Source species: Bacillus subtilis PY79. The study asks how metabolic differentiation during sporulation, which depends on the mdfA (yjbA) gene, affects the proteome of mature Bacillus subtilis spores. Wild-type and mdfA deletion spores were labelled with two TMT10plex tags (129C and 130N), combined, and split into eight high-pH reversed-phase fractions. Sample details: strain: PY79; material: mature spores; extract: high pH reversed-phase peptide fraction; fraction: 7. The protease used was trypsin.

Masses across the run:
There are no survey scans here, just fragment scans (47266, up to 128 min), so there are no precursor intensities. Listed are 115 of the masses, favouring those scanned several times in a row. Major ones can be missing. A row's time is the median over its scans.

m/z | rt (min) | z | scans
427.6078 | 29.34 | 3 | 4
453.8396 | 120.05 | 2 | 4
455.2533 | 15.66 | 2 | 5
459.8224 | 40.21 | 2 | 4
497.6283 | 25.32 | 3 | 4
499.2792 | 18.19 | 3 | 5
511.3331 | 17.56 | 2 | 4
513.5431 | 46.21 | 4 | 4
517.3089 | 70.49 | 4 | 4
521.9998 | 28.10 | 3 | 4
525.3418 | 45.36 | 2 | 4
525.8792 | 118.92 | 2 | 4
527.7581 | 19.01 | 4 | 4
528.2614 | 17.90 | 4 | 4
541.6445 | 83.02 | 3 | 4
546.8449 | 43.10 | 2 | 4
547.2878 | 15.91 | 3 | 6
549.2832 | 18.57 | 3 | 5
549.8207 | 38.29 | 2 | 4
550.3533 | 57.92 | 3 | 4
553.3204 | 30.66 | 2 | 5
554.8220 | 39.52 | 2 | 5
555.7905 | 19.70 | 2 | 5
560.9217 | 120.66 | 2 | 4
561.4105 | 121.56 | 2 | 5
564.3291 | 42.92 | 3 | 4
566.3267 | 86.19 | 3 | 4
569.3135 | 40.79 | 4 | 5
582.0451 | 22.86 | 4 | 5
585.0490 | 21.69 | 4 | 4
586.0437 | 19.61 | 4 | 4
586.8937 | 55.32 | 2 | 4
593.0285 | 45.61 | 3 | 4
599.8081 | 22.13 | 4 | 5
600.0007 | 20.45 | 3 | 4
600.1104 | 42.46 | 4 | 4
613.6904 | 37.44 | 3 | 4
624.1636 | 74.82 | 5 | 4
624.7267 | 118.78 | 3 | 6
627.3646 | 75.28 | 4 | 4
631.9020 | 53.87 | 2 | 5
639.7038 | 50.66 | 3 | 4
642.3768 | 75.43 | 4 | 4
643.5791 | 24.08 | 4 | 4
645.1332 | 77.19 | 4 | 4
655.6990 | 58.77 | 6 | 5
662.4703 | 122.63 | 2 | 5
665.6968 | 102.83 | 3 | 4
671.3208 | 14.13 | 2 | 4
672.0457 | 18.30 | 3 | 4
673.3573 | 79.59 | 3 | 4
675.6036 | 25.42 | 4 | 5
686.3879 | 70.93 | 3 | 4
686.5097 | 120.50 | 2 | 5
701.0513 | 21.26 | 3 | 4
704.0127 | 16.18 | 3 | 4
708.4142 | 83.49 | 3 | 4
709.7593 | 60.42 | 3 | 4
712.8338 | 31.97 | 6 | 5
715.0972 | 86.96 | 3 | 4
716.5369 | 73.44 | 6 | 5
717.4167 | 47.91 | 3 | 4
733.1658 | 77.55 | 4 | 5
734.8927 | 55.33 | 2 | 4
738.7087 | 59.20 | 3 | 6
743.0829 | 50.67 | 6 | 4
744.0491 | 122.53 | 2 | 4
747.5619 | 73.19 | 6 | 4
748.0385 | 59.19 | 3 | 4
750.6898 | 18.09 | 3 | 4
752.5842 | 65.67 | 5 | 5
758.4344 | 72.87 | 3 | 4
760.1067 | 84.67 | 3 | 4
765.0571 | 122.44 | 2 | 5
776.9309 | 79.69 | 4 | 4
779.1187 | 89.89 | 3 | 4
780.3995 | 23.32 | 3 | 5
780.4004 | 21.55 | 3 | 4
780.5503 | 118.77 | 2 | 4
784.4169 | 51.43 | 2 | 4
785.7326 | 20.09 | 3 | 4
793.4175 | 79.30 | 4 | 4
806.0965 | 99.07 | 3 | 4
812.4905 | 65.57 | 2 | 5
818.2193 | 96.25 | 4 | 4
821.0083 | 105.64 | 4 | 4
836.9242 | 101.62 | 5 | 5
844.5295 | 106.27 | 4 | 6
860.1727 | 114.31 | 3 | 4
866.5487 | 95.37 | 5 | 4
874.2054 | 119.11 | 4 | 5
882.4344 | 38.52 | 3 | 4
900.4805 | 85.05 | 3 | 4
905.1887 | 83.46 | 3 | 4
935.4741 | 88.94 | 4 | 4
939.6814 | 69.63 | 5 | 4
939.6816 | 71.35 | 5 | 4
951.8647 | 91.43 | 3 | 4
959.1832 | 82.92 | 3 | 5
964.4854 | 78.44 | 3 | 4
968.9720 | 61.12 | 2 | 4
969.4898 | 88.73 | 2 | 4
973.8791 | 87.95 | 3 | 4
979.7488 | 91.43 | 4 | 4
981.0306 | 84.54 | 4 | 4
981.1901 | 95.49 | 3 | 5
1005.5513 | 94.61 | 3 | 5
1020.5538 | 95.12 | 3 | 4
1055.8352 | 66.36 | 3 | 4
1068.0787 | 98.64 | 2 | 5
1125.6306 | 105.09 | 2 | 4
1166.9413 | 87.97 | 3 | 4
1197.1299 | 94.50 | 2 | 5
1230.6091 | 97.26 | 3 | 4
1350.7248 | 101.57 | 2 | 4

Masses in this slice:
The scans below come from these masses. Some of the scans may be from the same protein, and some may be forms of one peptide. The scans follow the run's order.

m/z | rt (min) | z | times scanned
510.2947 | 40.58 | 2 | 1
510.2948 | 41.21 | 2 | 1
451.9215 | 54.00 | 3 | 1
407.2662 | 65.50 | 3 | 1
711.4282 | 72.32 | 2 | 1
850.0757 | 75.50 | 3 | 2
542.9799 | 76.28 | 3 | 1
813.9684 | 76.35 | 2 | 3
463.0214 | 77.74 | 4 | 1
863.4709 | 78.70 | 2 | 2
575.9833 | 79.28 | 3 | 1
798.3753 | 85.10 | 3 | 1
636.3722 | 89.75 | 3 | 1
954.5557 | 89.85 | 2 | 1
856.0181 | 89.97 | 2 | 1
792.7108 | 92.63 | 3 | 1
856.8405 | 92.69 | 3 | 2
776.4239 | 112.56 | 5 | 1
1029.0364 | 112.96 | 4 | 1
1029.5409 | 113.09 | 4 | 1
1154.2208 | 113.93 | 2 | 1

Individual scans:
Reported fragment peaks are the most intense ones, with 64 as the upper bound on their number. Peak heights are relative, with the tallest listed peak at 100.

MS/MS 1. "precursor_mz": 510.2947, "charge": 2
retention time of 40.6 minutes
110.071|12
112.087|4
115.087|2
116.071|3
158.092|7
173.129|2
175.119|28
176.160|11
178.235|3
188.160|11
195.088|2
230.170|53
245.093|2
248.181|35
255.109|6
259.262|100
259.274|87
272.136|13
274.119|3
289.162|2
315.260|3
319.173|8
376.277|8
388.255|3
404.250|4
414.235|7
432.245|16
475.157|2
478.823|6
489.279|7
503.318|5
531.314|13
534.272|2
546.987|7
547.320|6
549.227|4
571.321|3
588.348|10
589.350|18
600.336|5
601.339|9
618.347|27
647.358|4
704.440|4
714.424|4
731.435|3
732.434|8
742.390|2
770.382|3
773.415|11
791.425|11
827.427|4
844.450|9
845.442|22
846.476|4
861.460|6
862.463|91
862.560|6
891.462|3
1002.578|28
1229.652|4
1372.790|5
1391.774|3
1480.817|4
Fragment assignments: 175.119 [y1 +R], 289.162 [y2 +N], 547.320 [b3 +[TMT6plex]-VAM[Oxidation]], 618.347 [b4 +A], 731.435 [b5 +I], 158.092 [y1-NH3], 272.136 [y2-NH3], 600.336 [b4-H2O], 112.087 [imm. R-NH3], 230.170 [whole tag]
What it could be:
* [TMT6plex]-VAM[Oxidation]AINR (confidence 55%)
* something unlisted (confidence 45%)
Source protein: Phage transcriptional regulator, ArpU family (pBS72_0050, A0A1J0AKK9), if the peptide is right

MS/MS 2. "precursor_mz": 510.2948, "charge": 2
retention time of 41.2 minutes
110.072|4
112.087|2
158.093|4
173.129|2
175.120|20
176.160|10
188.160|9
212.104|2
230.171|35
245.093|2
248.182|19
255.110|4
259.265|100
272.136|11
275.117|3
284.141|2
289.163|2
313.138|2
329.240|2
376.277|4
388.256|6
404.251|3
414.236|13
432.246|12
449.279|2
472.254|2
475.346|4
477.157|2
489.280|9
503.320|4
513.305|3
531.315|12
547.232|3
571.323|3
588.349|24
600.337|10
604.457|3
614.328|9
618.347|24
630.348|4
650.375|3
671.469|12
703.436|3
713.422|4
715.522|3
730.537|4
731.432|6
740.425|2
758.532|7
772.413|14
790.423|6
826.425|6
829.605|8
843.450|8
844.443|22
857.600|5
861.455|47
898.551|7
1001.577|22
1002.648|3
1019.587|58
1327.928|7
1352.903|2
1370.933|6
Fragment assignments: 175.120 [y1 +R], 289.163 [y2 +N], 329.240 [b1 +[TMT6plex]-V], 618.347 [b4 +AM[Oxidation]A], 731.432 [b5 +I], 158.093 [y1-NH3], 272.136 [y2-NH3], 600.337 [b4-H2O], 713.422 [b5-H2O], 703.436 [a5], 1019.587 [prec], 112.087 [imm. R-NH3], 230.171 [whole tag]
What it could be:
* [TMT6plex]-VAM[Oxidation]AINR (confidence 55%)
* something unlisted (confidence 45%)
Source protein: Phage transcriptional regulator, ArpU family (pBS72_0050, A0A1J0AKK9), if the peptide is right

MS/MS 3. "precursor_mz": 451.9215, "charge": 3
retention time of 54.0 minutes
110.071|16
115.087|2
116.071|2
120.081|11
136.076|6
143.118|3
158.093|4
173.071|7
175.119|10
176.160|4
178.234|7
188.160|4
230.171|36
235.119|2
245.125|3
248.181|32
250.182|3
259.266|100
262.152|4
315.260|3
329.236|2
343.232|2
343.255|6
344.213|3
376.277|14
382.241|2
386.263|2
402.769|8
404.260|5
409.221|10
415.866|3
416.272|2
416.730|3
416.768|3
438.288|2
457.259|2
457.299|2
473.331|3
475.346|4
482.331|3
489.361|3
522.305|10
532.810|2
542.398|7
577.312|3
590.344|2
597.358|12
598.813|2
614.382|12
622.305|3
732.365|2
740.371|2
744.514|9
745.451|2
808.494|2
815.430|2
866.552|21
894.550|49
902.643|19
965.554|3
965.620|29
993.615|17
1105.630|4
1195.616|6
Fragment assignments: 175.119 [y1 +R], 262.152 [y2 +S], 409.221 [y3 +F], 522.305 [y4 +L], 740.371 [y5 +W[Dioxidation]], 343.255 [b1 +[TMT6plex]-L], 250.182 [b2(2+) +R], 614.382 [b3 +D], 416.730 [b4(2+) +W[Dioxidation]], 158.093 [y1-NH3], 245.125 [y2-NH3], 482.331 [b2-NH3], 597.358 [b3-NH3], 815.430 [b4-NH3], 315.260 [a1], 120.081 [imm. F], 230.171 [whole tag]
What it could be:
* [TMT6plex]-LRDW[Dioxidation]LFSR (confidence 90%)
Source protein: Leucine--tRNA ligase (leuS, P36430)

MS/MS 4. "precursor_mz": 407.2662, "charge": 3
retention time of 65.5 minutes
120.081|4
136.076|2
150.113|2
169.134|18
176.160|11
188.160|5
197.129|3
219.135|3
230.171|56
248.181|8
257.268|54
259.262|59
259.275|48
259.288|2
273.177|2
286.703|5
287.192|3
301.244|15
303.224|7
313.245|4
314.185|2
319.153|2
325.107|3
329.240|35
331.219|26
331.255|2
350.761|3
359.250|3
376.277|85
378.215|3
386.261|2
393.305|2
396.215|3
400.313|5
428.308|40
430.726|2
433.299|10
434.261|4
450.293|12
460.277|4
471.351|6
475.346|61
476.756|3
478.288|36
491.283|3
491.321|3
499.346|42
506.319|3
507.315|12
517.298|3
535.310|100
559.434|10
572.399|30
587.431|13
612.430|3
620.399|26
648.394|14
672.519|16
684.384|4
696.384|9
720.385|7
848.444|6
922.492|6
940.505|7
Fragment assignments: 376.277 [y1 +K[TMT6plex]], 475.346 [y2 +V], 572.399 [y3 +P], 286.703 [y3(2+)], 331.219 [b1 +[TMT6plex]-T], 478.288 [b2 +F], 535.310 [b3 +G], 648.394 [b4 +L], 359.250 [y1-NH3], 460.277 [b2-H2O], 517.298 [b3-H2O], 303.224 [a1], 450.293 [a2], 507.315 [a3], 620.399 [a4], 169.134 [internal PV-CO], 197.129 [internal PV], 120.081 [imm. F], 230.171 [whole tag]
What it could be:
* [TMT6plex]-TFGLPVK[TMT6plex] (confidence 98%)
Source protein: Leucine--tRNA ligase (leuS, P36430)

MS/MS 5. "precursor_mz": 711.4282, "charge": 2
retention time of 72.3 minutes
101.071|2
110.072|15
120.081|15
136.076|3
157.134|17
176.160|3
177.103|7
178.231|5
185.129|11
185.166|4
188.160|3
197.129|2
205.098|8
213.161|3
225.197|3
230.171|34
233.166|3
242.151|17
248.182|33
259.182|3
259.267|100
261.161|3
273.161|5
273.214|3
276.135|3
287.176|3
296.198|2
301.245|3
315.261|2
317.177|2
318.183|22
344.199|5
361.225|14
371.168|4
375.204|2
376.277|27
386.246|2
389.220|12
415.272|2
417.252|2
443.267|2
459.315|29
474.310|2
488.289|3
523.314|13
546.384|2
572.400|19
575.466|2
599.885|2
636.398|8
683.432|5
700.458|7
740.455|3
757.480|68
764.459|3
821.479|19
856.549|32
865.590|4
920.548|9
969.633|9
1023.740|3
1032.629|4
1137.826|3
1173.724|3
Fragment assignments: 376.277 [y1 +K[TMT6plex]], 523.314 [y2 +M[Oxidation]], 636.398 [y3 +I], 764.459 [y4 +Q], 821.479 [y5 +G], 920.548 [y6 +V], 185.129 [b2 +AI], 242.151 [b3 +G], 389.220 [b4 +F], 459.315 [y2-CH4SO], 572.400 [y3-CH4SO], 700.458 [y4-CH4SO], 757.480 [y5-CH4SO], 856.549 [y6-CH4SO], 969.633 [y7-CH4SO], 1173.724 [y9-CH4SO], 157.134 [a2], 361.225 [a4], 318.183 [internal IGF], 417.252 [internal GFLV], 101.071 [imm. Q], 120.081 [imm. F], 230.171 [whole tag]
What it could be:
* AIGFLVGQIM[Oxidation]K[TMT6plex] (confidence 90%)
Source protein: Aspartyl/glutamyl-tRNA(Asn/Gln) amidotransferase subunit B (gatB, O30509)

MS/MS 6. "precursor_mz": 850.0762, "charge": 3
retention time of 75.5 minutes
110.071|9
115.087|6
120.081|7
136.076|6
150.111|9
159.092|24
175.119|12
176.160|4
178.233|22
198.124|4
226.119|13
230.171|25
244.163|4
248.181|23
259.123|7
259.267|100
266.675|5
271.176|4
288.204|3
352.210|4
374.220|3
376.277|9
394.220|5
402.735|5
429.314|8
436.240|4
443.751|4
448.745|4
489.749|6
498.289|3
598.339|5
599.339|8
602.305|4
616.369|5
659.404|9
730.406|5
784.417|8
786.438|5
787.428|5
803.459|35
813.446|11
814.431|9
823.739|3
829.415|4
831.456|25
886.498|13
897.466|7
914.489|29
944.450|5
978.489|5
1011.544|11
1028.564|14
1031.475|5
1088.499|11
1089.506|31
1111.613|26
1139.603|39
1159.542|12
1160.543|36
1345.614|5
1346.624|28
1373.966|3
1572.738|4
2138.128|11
Fragment assignments: 175.119 [y1 +R], 288.204 [y2 +L], 598.339 [y4 +YF], 784.417 [y5 +W], 944.450 [y6 +C[Carbamidomethyl]], 1031.475 [y7 +S], 1088.499 [y8 +G], 1159.542 [y9 +A], 1345.614 [y10 +W], 616.369 [b3 +[TMT6plex]-RET], 730.406 [b4 +N], 831.456 [b5 +T], 978.489 [b6 +M[Oxidation]], 489.749 [b6(2+)], 602.305 [b8(2+) +PQ], 271.176 [y2-NH3], 498.289 [b2-NH3], 599.339 [b3-NH3], 813.446 [b5-H2O], 814.431 [b5-NH3], 914.489 [b6-CH4SO], 1011.544 [b7-CH4SO], 1139.603 [b8-CH4SO], 803.459 [a5], 120.081 [imm. F], 136.076 [imm. Y], 159.092 [imm. W], 230.171 [whole tag]
What it could be:
* [TMT6plex]-RETNTM[Oxidation]PQWAGSC[Carbamidomethyl]WYFLR (confidence 99%)
Source protein: Leucine--tRNA ligase (leuS, P36430)

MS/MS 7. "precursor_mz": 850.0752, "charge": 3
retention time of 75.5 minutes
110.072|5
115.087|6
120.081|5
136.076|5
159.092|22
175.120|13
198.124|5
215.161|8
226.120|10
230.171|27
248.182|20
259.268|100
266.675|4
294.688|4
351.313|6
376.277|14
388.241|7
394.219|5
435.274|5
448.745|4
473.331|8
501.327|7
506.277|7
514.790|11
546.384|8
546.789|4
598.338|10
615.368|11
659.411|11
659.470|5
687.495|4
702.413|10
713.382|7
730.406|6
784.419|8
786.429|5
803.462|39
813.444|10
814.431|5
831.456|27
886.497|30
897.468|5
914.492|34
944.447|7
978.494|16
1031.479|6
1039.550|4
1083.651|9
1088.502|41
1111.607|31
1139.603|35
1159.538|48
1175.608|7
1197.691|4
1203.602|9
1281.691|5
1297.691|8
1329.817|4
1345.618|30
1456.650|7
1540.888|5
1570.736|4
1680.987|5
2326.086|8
The same precursor as scan 6 and at about the same time. Recurring here: that scan's y1, y4, y5, y6, y7, y8, y9 and y10.
Fragment assignments: 175.120 [y1 +R], 435.274 [y3 +FL], 598.338 [y4 +Y], 784.419 [y5 +W], 944.447 [y6 +C[Carbamidomethyl]], 1031.479 [y7 +S], 1088.502 [y8 +G], 1159.538 [y9 +A], 1345.618 [y10 +W], 1570.736 [y12 +PQ], 730.406 [b4], 831.456 [b5 +T], 978.494 [b6 +M[Oxidation]], 1203.602 [b8 +PQ], 1456.650 [y11-NH3], 713.382 [b4-NH3], 813.444 [b5-H2O], 814.431 [b5-NH3], 914.492 [b6-CH4SO], 1139.603 [b8-CH4SO], 702.413 [a4], 803.462 [a5], 1175.608 [a8], 120.081 [imm. F], 136.076 [imm. Y], 159.092 [imm. W], 230.171 [whole tag]
What it could be:
* [TMT6plex]-RETNTM[Oxidation]PQWAGSC[Carbamidomethyl]WYFLR (confidence 99%)
Source protein: Leucine--tRNA ligase (leuS, P36430)
Apparently also in the isolation window: [TMT6plex]-TGINPYYLGLK[TMT6plex] (2+), giving 376.277 [y1], 388.241 [b2], 501.327 [b3], 546.384 [y3], 615.368 [b4], 659.470 [y4]

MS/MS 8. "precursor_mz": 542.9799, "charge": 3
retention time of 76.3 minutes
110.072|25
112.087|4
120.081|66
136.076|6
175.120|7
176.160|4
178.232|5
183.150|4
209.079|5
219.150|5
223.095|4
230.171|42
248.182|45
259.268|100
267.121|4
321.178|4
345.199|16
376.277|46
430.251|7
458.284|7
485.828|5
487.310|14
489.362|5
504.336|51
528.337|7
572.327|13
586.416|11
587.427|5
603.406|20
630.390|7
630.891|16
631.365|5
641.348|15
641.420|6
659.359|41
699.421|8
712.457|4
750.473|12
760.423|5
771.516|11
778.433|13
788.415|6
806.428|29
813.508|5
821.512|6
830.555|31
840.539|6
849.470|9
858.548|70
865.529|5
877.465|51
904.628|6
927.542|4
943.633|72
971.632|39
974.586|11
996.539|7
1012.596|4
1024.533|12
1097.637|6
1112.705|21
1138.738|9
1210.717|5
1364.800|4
Fragment assignments: 376.277 [y1 +K[TMT6plex]], 504.336 [y2 +Q], 603.406 [y3 +V], 750.473 [y4 +F], 821.512 [y5 +A], 345.199 [b1 +[TMT6plex]-N[Deamidated]], 458.284 [b2 +L], 572.327 [b3 +N], 659.359 [b4 +S], 806.428 [b5 +F], 877.465 [b6 +A], 1024.533 [b7 +F], 487.310 [y2-NH3], 641.348 [b4-H2O], 788.415 [b5-H2O], 631.365 [a4], 778.433 [a5], 849.470 [a6], 996.539 [a7], 120.081 [imm. F], 230.171 [whole tag]
What it could be:
* [TMT6plex]-N[Deamidated]LNSFAFVQK[TMT6plex] (confidence 99%)
Source protein: Aspartyl/glutamyl-tRNA(Asn/Gln) amidotransferase subunit B (gatB, O30509)

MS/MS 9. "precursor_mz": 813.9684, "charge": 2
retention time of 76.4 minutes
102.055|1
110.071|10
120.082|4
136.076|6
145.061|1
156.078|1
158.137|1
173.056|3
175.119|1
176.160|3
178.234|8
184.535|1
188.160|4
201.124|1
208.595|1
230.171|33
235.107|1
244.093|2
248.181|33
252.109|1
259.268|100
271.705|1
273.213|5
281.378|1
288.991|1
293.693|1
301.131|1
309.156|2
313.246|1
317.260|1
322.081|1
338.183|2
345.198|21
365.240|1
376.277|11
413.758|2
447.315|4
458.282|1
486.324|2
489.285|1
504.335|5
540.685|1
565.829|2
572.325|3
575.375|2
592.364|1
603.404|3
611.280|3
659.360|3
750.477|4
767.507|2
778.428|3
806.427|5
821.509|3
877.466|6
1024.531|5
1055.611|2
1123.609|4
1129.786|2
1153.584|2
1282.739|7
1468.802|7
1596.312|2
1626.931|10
Same neutral mass as scan 8, in a different charge state and at about the same time. Recurring here: scan 8's b5, b6, b7, y1, y2, y3, y4 and y5.
Fragment assignments: 376.277 [y1 +K[TMT6plex]], 504.335 [y2 +Q], 603.404 [y3 +V], 750.477 [y4 +F], 821.509 [y5 +A], 1055.611 [y7 +SF], 1282.739 [y9 +LN], 345.198 [b1 +[TMT6plex]-N[Deamidated]], 458.282 [b2 +L], 572.325 [b3 +N], 659.360 [b4 +S], 806.427 [b5 +F], 877.466 [b6 +A], 1024.531 [b7 +F], 1123.609 [b8 +V], 486.324 [y2-H2O], 778.428 [a5], 1626.931 [prec], 120.082 [imm. F], 230.171 [whole tag]
What it could be:
* [TMT6plex]-N[Deamidated]LNSFAFVQK[TMT6plex] (confidence 99%)
Source protein: Aspartyl/glutamyl-tRNA(Asn/Gln) amidotransferase subunit B (gatB, O30509)

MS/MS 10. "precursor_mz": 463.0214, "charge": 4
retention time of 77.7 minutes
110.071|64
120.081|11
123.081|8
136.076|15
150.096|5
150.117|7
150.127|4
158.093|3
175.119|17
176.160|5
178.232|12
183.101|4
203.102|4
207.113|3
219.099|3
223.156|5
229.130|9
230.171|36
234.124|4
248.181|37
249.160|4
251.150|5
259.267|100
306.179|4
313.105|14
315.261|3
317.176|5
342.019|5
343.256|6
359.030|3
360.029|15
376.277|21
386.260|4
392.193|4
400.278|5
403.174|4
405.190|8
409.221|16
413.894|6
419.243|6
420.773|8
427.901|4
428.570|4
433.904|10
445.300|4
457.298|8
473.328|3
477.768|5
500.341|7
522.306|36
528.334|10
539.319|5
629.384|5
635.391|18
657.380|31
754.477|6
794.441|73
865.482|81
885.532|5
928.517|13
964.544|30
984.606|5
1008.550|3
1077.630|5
Fragment assignments: 175.119 [y1 +R], 409.221 [y3 +YA], 522.306 [y4 +L], 635.391 [y5 +L], 885.532 [y7 +LH], 984.606 [y8 +V], 343.256 [b1 +[TMT6plex]-I], 400.278 [b2 +G], 457.298 [b3 +G], 528.334 [b4 +A], 657.380 [b5 +E], 794.441 [b6 +H], 865.482 [b7 +A], 964.544 [b8 +V], 1077.630 [b9 +L], 539.319 [b9(2+)], 158.093 [y1-NH3], 229.130 [y2-NH3], 392.193 [y3-NH3], 315.261 [a1], 500.341 [a4], 629.384 [a5], 223.156 [internal LH-CO], 251.150 [internal LH], 110.071 [imm. H], 136.076 [imm. Y], 230.171 [whole tag]
What it could be:
* [TMT6plex]-IGGAEHAVLHLLYAR (confidence 99%)
Source protein: Leucine--tRNA ligase (leuS, P36430)

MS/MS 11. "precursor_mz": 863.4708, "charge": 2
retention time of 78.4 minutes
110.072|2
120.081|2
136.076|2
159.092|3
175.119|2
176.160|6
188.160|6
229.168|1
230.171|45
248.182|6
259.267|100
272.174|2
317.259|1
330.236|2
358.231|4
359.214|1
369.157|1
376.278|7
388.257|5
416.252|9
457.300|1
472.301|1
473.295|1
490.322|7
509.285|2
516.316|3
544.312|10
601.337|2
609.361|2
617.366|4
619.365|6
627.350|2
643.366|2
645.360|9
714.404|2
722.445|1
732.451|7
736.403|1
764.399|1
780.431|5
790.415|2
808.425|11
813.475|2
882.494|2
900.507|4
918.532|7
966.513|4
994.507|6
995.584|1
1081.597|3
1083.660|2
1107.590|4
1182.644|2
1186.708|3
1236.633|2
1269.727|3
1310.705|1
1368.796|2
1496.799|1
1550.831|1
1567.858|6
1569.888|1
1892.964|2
Fragment assignments: 376.278 [y1 +K[TMT6plex]], 490.322 [y2 +N], 619.365 [y3 +E], 732.451 [y4 +L], 918.532 [y5 +W], 1081.597 [y6 +Y], 1182.644 [y7 +T], 1310.705 [y8 +Q], 416.252 [b1 +[TMT6plex]-W], 544.312 [b2 +Q], 645.360 [b3 +T], 808.425 [b4 +Y], 994.507 [b5 +W], 1107.590 [b6 +L], 1236.633 [b7 +E], 473.295 [y2-NH3], 627.350 [b3-H2O], 790.415 [b4-H2O], 388.257 [a1], 516.316 [a2], 617.366 [a3], 780.431 [a4], 966.513 [a5], 136.076 [imm. Y], 159.092 [imm. W], 230.171 [whole tag]
What it could be:
* [TMT6plex]-WQTYWLENK[TMT6plex] (confidence 99%)
Source protein: Leucine--tRNA ligase (leuS, P36430)

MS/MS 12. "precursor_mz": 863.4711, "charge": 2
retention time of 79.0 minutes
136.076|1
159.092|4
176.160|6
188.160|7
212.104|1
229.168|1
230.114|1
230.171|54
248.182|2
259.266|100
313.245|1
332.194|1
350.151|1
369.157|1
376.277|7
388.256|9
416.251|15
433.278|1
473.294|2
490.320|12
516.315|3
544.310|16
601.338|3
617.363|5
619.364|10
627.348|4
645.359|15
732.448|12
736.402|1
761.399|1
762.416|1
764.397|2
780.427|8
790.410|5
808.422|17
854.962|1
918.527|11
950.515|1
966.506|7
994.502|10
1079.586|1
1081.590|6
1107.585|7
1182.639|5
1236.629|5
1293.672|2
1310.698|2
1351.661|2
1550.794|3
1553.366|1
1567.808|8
Same precursor as scan 11. Shared peaks include scan 11's y1, y2, y3, y4, y5, y6, y7 and y8.
Fragment assignments: 376.277 [y1 +K[TMT6plex]], 490.320 [y2 +N], 619.364 [y3 +E], 732.448 [y4 +L], 918.527 [y5 +W], 1081.590 [y6 +Y], 1182.639 [y7 +T], 1310.698 [y8 +Q], 416.251 [b1 +[TMT6plex]-W], 544.310 [b2 +Q], 645.359 [b3 +T], 808.422 [b4 +Y], 994.502 [b5 +W], 1107.585 [b6 +L], 1236.629 [b7 +E], 473.294 [y2-NH3], 1293.672 [y8-NH3], 627.348 [b3-H2O], 790.410 [b4-H2O], 388.256 [a1], 516.315 [a2], 617.363 [a3], 780.427 [a4], 966.506 [a5], 1079.586 [a6], 854.962 [prec-NH3(2+)], 212.104 [internal QT-H2O], 230.114 [internal QT], 350.151 [internal YW], 136.076 [imm. Y], 159.092 [imm. W], 230.171 [whole tag]
What it could be:
* [TMT6plex]-WQTYWLENK[TMT6plex] (confidence 99%)
Source protein: Leucine--tRNA ligase (leuS, P36430)

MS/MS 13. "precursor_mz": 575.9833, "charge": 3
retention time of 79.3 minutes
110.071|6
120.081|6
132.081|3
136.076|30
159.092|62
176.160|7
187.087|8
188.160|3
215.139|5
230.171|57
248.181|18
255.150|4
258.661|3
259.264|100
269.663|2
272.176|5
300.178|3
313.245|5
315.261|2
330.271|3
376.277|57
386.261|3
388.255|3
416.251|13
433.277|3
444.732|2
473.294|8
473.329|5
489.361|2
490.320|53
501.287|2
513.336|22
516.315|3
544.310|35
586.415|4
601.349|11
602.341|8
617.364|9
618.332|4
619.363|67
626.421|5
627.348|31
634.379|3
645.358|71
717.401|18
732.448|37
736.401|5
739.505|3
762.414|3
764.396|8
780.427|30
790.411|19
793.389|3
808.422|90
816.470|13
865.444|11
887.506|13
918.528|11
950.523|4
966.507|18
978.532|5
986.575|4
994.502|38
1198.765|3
The same neutral mass as scan 12, at another charge and at about the same time. Recurring here: that scan's b3, b4, b5, y1, y2, y3, y4 and y5.
Fragment assignments: 376.277 [y1 +K[TMT6plex]], 490.320 [y2 +N], 619.363 [y3 +E], 732.448 [y4 +L], 918.528 [y5 +W], 416.251 [b1 +[TMT6plex]-W], 544.310 [b2 +Q], 645.358 [b3 +T], 808.422 [b4 +Y], 994.502 [b5 +W], 473.294 [y2-NH3], 601.349 [y3-H2O], 602.341 [y3-NH3], 627.348 [b3-H2O], 790.411 [b4-H2O], 388.255 [a1], 516.315 [a2], 617.364 [a3], 780.427 [a4], 966.507 [a5], 136.076 [imm. Y], 159.092 [imm. W], 230.171 [whole tag]
What it could be:
* [TMT6plex]-WQTYWLENK[TMT6plex] (confidence 99%)
Source protein: Leucine--tRNA ligase (leuS, P36430)

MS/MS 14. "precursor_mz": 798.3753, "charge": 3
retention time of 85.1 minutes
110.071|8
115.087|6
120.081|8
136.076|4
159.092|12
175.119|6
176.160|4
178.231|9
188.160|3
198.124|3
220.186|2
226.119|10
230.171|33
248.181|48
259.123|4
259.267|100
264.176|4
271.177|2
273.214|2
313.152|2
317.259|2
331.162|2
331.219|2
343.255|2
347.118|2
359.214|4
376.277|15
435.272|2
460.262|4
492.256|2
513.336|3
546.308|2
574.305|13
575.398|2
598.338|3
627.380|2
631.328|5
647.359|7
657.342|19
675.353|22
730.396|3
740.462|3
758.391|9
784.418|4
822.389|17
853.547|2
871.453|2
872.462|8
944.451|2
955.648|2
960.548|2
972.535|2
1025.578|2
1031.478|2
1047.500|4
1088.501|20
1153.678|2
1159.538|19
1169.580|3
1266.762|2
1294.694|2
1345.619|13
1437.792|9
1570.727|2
Fragment assignments: 175.119 [y1 +R], 435.272 [y3 +FL], 598.338 [y4 +Y], 784.418 [y5 +W], 944.451 [y6 +C[Carbamidomethyl]], 1031.478 [y7 +S], 1088.501 [y8 +G], 1159.538 [y9 +A], 1345.619 [y10 +W], 1570.727 [y12 +PQ], 359.214 [b1 +[TMT6plex]-E], 460.262 [b2 +T], 574.305 [b3 +N], 675.353 [b4 +T], 822.389 [b5 +M[Oxidation]], 1047.500 [b7 +PQ], 271.177 [y2-NH3], 657.342 [b4-H2O], 758.391 [b5-CH4SO], 1169.580 [b8-CH4SO], 331.219 [a1], 546.308 [a3], 647.359 [a4], 120.081 [imm. F], 136.076 [imm. Y], 159.092 [imm. W], 230.171 [whole tag]
What it could be:
* [TMT6plex]-ETNTM[Oxidation]PQWAGSC[Carbamidomethyl]WYFLR isolated at M+1 (confidence 99%)
Source protein: Leucine--tRNA ligase (leuS, P36430)

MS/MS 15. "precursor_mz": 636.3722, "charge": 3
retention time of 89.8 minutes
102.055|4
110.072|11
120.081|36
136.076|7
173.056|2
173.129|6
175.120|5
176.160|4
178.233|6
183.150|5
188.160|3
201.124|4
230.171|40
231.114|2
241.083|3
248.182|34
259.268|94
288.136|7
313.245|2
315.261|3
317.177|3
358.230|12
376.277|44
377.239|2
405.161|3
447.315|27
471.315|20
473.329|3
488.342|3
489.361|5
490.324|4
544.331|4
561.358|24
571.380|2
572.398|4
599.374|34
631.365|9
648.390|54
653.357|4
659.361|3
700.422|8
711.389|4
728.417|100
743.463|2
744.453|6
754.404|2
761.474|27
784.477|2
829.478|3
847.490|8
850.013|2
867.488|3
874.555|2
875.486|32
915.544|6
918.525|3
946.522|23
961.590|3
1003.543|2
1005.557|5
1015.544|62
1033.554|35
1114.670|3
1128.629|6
Fragment assignments: 376.277 [y1 +K[TMT6plex]], 447.315 [y2 +A], 561.358 [y3 +N], 648.390 [y4 +S], 761.474 [y5 +L], 874.555 [y6 +I], 961.590 [y7 +S], 358.230 [b1 +[TMT6plex]-Q], 471.315 [b2 +L], 599.374 [b3 +Q], 728.417 [b4 +E], 875.486 [b5 +F], 946.522 [b6 +A], 1033.554 [b7 +S], 544.331 [y3-NH3], 631.365 [y4-NH3], 743.463 [y5-H2O], 744.453 [y5-NH3], 711.389 [b4-NH3], 1015.544 [b7-H2O], 1128.629 [b8-H2O], 571.380 [a3], 700.422 [a4], 847.490 [a5], 918.525 [a6], 1005.557 [a7], 173.129 [internal SI-CO], 201.124 [internal SI], 102.055 [imm. E], 120.081 [imm. F], 230.171 [whole tag]
What it could be:
* [TMT6plex]-QLQEFASILSNAK[TMT6plex] (confidence 99%)
Source protein: Uncharacterized protein YraE (yraE, O06011)

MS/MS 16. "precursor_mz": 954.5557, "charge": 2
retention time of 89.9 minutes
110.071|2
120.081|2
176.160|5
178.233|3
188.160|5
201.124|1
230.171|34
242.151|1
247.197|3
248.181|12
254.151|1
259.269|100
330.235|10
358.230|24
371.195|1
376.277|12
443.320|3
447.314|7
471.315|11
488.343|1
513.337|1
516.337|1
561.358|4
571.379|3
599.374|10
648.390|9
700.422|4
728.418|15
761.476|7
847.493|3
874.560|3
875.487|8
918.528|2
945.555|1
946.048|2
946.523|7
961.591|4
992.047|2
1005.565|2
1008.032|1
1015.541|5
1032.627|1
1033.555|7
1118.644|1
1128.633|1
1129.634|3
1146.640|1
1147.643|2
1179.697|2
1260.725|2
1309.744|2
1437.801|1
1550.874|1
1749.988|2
Fragment assignments: 376.277 [y1 +K[TMT6plex]], 447.314 [y2 +A], 561.358 [y3 +N], 648.390 [y4 +S], 761.476 [y5 +L], 874.560 [y6 +I], 961.591 [y7 +S], 1032.627 [y8 +A], 1179.697 [y9 +F], 358.230 [b1 +[TMT6plex]-Q], 471.315 [b2 +L], 599.374 [b3 +Q], 728.418 [b4 +E], 875.487 [b5 +F], 946.523 [b6 +A], 1033.555 [b7 +S], 1146.640 [b8 +I], 1015.541 [b7-H2O], 1128.633 [b8-H2O], 330.235 [a1], 443.320 [a2], 571.379 [a3], 700.422 [a4], 847.493 [a5], 918.528 [a6], 1005.565 [a7], 1118.644 [a8], 201.124 [internal SI], 242.151 [internal LQ], 371.195 [internal LQE], 120.081 [imm. F], 230.171 [whole tag], 1129.634 [b8-H2O M+1], 1147.643 [b8 M+1]
What it could be:
* [TMT6plex]-QLQEFASILSNAK[TMT6plex] isolated at M+1 (confidence 99%)
Source protein: Uncharacterized protein YraE (yraE, O06011)

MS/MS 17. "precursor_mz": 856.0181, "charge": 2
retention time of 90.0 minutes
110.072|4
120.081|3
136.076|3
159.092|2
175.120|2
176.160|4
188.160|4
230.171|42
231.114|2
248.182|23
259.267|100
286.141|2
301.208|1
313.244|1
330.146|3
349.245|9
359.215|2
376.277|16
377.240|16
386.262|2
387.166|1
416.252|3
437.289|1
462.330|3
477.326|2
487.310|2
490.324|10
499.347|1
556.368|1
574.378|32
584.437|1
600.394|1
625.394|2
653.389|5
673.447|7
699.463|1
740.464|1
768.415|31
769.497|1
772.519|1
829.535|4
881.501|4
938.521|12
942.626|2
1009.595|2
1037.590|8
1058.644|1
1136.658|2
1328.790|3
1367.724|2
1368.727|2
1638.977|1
Fragment assignments: 376.277 [y1 +K[TMT6plex]], 477.326 [y2 +T], 574.378 [y3 +P], 673.447 [y4 +V], 772.519 [y5 +V], 829.535 [y6 +G], 942.626 [y7 +I], 377.240 [b1 +[TMT6plex]-F], 490.324 [b2 +L], 653.389 [b3 +Y], 768.415 [b4 +D], 881.501 [b5 +I], 938.521 [b6 +G], 1037.590 [b7 +V], 1136.658 [b8 +V], 556.368 [y3-H2O], 349.245 [a1], 462.330 [a2], 625.394 [a3], 1009.595 [a7], 286.141 [internal DIG], 120.081 [imm. F], 136.076 [imm. Y], 230.171 [whole tag]
What it could be:
* [TMT6plex]-FLYDIGVVPTK[TMT6plex] isolated at M+1 (confidence 99%)
Source protein: Leucine--tRNA ligase (leuS, P36430)

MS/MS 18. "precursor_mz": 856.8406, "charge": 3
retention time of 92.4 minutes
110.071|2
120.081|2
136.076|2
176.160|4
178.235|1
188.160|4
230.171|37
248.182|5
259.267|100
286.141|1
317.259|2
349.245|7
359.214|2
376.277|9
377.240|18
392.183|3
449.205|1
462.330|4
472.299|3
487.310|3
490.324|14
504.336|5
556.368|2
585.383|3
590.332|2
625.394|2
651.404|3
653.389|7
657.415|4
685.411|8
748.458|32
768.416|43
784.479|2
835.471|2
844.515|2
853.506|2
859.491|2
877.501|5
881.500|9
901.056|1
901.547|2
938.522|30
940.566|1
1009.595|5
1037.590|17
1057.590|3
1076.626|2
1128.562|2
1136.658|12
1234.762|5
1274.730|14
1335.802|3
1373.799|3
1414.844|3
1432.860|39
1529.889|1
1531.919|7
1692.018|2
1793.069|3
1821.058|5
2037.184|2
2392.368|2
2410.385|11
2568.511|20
Fragment assignments: 376.277 [y1 +K[TMT6plex]], 504.336 [y2 +Q], 651.404 [y3 +F], 748.458 [y4 +P], 877.501 [y5 +E], 1234.762 [y6 +K[TMT6plex]], 1335.802 [y7 +T], 1432.860 [y8 +P], 1531.919 [y9 +V], 844.515 [y11(2+) +GV], 901.056 [y12(2+) +I], 377.240 [b1 +[TMT6plex]-F], 490.324 [b2 +L], 653.389 [b3 +Y], 768.416 [b4 +D], 881.500 [b5 +I], 938.522 [b6 +G], 1037.590 [b7 +V], 1136.658 [b8 +V], 1692.018 [b11 +PTK[TMT6plex]], 1821.058 [b12 +E], 487.310 [y2-NH3], 859.491 [y5-H2O], 1414.844 [y8-H2O], 349.245 [a1], 462.330 [a2], 625.394 [a3], 853.506 [a5], 1009.595 [a7], 1793.069 [a12], 2568.511 [prec], 286.141 [internal DIG], 392.183 [internal LYD], 449.205 [internal YDIG], 556.368 [internal PTK[TMT6plex]], 685.411 [internal PTK[TMT6plex]E], 120.081 [imm. F], 136.076 [imm. Y], 230.171 [whole tag]
What it could be:
* [TMT6plex]-FLYDIGVVPTK[TMT6plex]EPFQK[TMT6plex] (confidence 99%)
Source protein: Leucine--tRNA ligase (leuS, P36430)

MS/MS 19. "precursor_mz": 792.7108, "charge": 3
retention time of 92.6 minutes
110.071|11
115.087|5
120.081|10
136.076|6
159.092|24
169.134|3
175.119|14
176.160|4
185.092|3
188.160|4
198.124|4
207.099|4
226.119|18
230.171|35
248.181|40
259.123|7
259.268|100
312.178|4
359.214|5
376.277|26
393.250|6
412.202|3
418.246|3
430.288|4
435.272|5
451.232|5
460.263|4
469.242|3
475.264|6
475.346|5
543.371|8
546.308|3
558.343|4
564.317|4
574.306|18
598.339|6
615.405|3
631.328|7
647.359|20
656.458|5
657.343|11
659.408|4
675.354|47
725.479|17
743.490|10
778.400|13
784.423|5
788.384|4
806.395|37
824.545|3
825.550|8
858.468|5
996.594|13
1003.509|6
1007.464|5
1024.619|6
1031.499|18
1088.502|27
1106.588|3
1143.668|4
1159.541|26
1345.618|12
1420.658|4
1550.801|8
Compared with scan 7, the neutral mass is about 172.09 Da lighter. Shared peaks include that scan's y1, y3, y4, y5, y8 and y9. Shifted by that mass: that scan's b6 to 806.395 (b5 here), b8 to 1031.499 (b7 here).
Fragment assignments: 175.119 [y1 +R], 435.272 [y3 +FL], 598.339 [y4 +Y], 784.423 [y5 +W], 1088.502 [y8 +GSC[Carbamidomethyl]], 1159.541 [y9 +A], 359.214 [b1 +[TMT6plex]-E], 460.263 [b2 +T], 574.306 [b3 +N], 675.354 [b4 +T], 806.395 [b5 +M], 1031.499 [b7 +PQ], 418.246 [y3-NH3], 657.343 [b4-H2O], 788.384 [b5-H2O], 546.308 [a3], 647.359 [a4], 778.400 [a5], 1003.509 [a7], 412.202 [internal PQW], 120.081 [imm. F], 136.076 [imm. Y], 159.092 [imm. W], 230.171 [whole tag]
What it could be:
* [TMT6plex]-ETNTMPQWAGSC[Carbamidomethyl]WYFLR (confidence 99%)
Source protein: Leucine--tRNA ligase (leuS, P36430)

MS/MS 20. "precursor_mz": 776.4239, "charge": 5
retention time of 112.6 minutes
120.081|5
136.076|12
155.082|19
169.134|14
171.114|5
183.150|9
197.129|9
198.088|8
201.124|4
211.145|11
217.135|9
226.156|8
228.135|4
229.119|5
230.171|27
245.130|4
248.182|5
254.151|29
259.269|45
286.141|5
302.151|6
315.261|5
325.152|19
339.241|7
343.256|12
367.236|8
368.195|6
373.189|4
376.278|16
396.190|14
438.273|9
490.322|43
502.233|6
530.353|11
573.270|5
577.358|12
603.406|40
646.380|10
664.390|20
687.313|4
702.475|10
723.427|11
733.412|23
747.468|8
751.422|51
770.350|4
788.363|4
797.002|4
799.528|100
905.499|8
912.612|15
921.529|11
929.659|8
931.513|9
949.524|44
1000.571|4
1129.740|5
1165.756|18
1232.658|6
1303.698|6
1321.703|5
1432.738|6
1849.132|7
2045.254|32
Fragment assignments: 376.278 [y1 +K[TMT6plex]], 603.406 [y3 +LN], 702.475 [y4 +V], 799.528 [y5 +P], 912.612 [y6 +L], 1165.756 [y9 +PGV], 343.256 [b1 +[TMT6plex]-I], 490.322 [b2 +F], 577.358 [b3 +S], 664.390 [b4 +S], 751.422 [b5 +S], 949.524 [b7 +PT], 1321.703 [b11], 646.380 [b4-H2O], 733.412 [b5-H2O], 931.513 [b7-H2O], 1232.658 [b10-H2O], 1303.698 [b11-H2O], 1432.738 [b12-H2O], 315.261 [a1], 723.427 [a5], 921.529 [a7], 155.082 [internal PG], 169.134 [internal PV-CO], 171.114 [internal LG], 183.150 [internal LP-CO], 197.129 [internal PV], 201.124 [internal ID-CO], 211.145 [internal LP], 217.135 [internal PF-CO], 228.135 [internal LN], 229.119 [internal ID], 245.130 [internal PF], 254.151 [internal PGV], 286.141 [internal SPT], 302.151 [internal PFG], 367.236 [internal PGVL], 373.189 [internal PFGA], 502.233 [internal PFGAE], 573.270 [internal PFGAEA], 120.081 [imm. F], 136.076 [imm. Y], 230.171 [whole tag]
What it could be:
* [TMT6plex]-IFSSSPTPFGAEANTQTSVIDLGYPGVLPVLNK[TMT6plex] (confidence 90%)
Source protein: Aspartyl/glutamyl-tRNA(Asn/Gln) amidotransferase subunit B (gatB, O30509)

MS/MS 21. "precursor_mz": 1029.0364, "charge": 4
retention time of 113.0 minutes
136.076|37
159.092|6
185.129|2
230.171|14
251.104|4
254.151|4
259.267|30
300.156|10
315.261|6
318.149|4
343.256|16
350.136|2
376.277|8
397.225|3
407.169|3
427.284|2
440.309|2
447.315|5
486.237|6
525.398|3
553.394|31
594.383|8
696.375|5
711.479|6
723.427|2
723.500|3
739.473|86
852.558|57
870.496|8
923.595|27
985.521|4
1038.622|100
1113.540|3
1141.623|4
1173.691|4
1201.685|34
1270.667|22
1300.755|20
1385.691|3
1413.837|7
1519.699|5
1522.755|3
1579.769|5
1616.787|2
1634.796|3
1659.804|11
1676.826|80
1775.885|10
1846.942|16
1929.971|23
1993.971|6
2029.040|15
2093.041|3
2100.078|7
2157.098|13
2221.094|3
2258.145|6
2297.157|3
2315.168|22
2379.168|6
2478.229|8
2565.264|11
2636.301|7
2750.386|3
Fragment assignments: 376.277 [y1 +K[TMT6plex]], 447.315 [y2 +A], 594.383 [y3 +F], 723.427 [y4 +E], 870.496 [y5 +F], 985.521 [y6 +D], 1141.623 [y7 +R], 1270.667 [y8 +E], 1385.691 [y9 +D], 1522.755 [y10 +H], 1579.769 [y11 +G], 1676.826 [y12 +P], 1775.885 [y13 +V], 1846.942 [y14 +A], 1993.971 [y15 +M[Oxidation]], 2093.041 [y16 +V], 2221.094 [y18 +GA], 2379.168 [y20 +GT], 343.256 [b1 +[TMT6plex]-L], 440.309 [b2 +P], 553.394 [b3 +I], 739.473 [b4 +W], 852.558 [b5 +I], 923.595 [b6 +A], 1038.622 [b7 +D], 1201.685 [b8 +Y], 1300.755 [b9 +V], 1413.837 [b10 +L], 1659.804 [y12-NH3], 1929.971 [y15-CH4SO], 2029.040 [y16-CH4SO], 2100.078 [y17-CH4SO], 2157.098 [y18-CH4SO], 2258.145 [y19-CH4SO], 2315.168 [y20-CH4SO], 2478.229 [y21-CH4SO], 2565.264 [y22-CH4SO], 2636.301 [y23-CH4SO], 315.261 [a1], 525.398 [a3], 711.479 [a4], 1173.691 [a8], 185.129 [internal IA], 251.104 [internal SY], 254.151 [internal VPG], 300.156 [internal IAD], 318.149 [internal AVM[Oxidation]], 350.136 [internal ADY], 397.225 [internal PIW], 407.169 [internal PGHD], 486.237 [internal WIAD], 696.375 [internal PIWIAD], 136.076 [imm. Y], 159.092 [imm. W], 230.171 [whole tag]
What it could be:
* [TMT6plex]-LPIWIADYVLASYGTGAVM[Oxidation]AVPGHDERDFEFAK[TMT6plex] (confidence 99%)
Source protein: Leucine--tRNA ligase (leuS, P36430)

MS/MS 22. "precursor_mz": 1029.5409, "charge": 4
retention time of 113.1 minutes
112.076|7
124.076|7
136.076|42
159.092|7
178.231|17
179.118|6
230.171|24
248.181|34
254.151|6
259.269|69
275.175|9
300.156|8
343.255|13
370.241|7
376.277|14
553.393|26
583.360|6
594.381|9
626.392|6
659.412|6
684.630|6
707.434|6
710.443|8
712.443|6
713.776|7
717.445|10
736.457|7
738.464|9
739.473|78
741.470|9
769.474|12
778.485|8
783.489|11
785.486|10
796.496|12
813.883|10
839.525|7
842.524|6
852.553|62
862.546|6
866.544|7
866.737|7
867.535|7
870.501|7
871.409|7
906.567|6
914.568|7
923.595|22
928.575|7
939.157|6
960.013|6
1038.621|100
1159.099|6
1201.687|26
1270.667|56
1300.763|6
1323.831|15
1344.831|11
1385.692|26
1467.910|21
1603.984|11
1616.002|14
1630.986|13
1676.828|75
Fragment assignments: 376.277 [y1 +K[TMT6plex]], 594.381 [y3 +FA], 870.501 [y5 +FE], 1270.667 [y8 +ERD], 1385.692 [y9 +D], 1676.828 [y12 +PGH], 343.255 [b1 +[TMT6plex]-L], 553.393 [b3 +PI], 739.473 [b4 +W], 852.553 [b5 +I], 923.595 [b6 +A], 1038.621 [b7 +D], 1201.687 [b8 +Y], 1300.763 [b9 +V], 254.151 [internal VPG], 300.156 [internal IAD], 136.076 [imm. Y], 159.092 [imm. W], 230.171 [whole tag]
What it could be:
* [TMT6plex]-LPIWIADYVLASYGTGAVM[Oxidation]AVPGHDERDFEFAK[TMT6plex] isolated at M+2 (confidence 90%)
Source protein: Leucine--tRNA ligase (leuS, P36430)

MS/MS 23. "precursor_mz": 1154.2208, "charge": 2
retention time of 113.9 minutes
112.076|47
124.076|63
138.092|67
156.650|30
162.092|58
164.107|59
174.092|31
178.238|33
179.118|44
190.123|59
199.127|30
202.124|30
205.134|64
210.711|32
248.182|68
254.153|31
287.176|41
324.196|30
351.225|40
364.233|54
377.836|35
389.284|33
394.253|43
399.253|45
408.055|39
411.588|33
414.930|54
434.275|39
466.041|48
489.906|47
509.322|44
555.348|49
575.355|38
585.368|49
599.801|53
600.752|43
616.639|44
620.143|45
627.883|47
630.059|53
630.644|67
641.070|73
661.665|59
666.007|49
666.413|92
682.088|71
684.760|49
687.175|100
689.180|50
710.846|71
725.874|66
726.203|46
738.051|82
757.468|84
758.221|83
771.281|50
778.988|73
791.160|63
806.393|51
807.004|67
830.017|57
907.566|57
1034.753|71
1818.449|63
Fragment assignments: no ion series assigned
What it could be: not identified

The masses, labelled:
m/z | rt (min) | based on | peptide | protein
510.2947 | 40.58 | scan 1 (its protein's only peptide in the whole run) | [TMT6plex]-VAM[Oxidation]AINR (uncertain) | Phage transcriptional regulator, ArpU family (A0A1J0AKK9), if the peptide is right (rests on one peptide)
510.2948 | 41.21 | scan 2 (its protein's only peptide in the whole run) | [TMT6plex]-VAM[Oxidation]AINR (uncertain) | Phage transcriptional regulator, ArpU family (A0A1J0AKK9), if the peptide is right (rests on one peptide)
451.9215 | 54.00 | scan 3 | [TMT6plex]-LRDW[Dioxidation]LFSR | leuS
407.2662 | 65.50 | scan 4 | [TMT6plex]-TFGLPVK[TMT6plex] | leuS
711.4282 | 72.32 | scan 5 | AIGFLVGQIM[Oxidation]K[TMT6plex] | gatB
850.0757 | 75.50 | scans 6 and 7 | [TMT6plex]-RETNTM[Oxidation]PQWAGSC[Carbamidomethyl]WYFLR | leuS
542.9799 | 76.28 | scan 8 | [TMT6plex]-N[Deamidated]LNSFAFVQK[TMT6plex] | gatB
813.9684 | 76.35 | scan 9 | [TMT6plex]-N[Deamidated]LNSFAFVQK[TMT6plex] | gatB
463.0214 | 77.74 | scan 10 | [TMT6plex]-IGGAEHAVLHLLYAR | leuS
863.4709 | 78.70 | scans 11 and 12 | [TMT6plex]-WQTYWLENK[TMT6plex] | leuS
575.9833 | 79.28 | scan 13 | [TMT6plex]-WQTYWLENK[TMT6plex] | leuS
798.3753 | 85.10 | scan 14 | [TMT6plex]-ETNTM[Oxidation]PQWAGSC[Carbamidomethyl]WYFLR isolated at M+1 | leuS
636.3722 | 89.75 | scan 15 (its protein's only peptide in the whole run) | [TMT6plex]-QLQEFASILSNAK[TMT6plex] | yraE (rests on one peptide)
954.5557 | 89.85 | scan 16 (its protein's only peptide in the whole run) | [TMT6plex]-QLQEFASILSNAK[TMT6plex] isolated at M+1 | yraE (rests on one peptide)
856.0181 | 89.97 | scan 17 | [TMT6plex]-FLYDIGVVPTK[TMT6plex] isolated at M+1 | leuS
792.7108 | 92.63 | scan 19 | [TMT6plex]-ETNTMPQWAGSC[Carbamidomethyl]WYFLR | leuS
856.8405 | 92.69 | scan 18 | [TMT6plex]-FLYDIGVVPTK[TMT6plex]EPFQK[TMT6plex] | leuS
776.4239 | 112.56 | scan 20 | [TMT6plex]-IFSSSPTPFGAEANTQTSVIDLGYPGVLPVLNK[TMT6plex] | gatB
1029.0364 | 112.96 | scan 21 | [TMT6plex]-LPIWIADYVLASYGTGAVM[Oxidation]AVPGHDERDFEFAK[TMT6plex] | leuS
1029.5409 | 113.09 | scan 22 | [TMT6plex]-LPIWIADYVLASYGTGAVM[Oxidation]AVPGHDERDFEFAK[TMT6plex] isolated at M+2 | leuS
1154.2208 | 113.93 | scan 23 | unknown | -

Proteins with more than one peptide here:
- Scans 3, 4, 6, 7, 10, 11, 12, 13, 14, 17, 18, 19, 21 and 22: 9 peptides of Leucine--tRNA ligase (leuS, P36430). These scans cover residues 12-20, 318-357, 412-419, 485-502, 528-542 and 547-562 of its 804 residues.
- Scans 5, 8, 9 and 20: 3 peptides of Aspartyl/glutamyl-tRNA(Asn/Gln) amidotransferase subunit B (gatB, O30509). These scans cover residues 21-53, 214-223 and 444-454 of its 476 residues.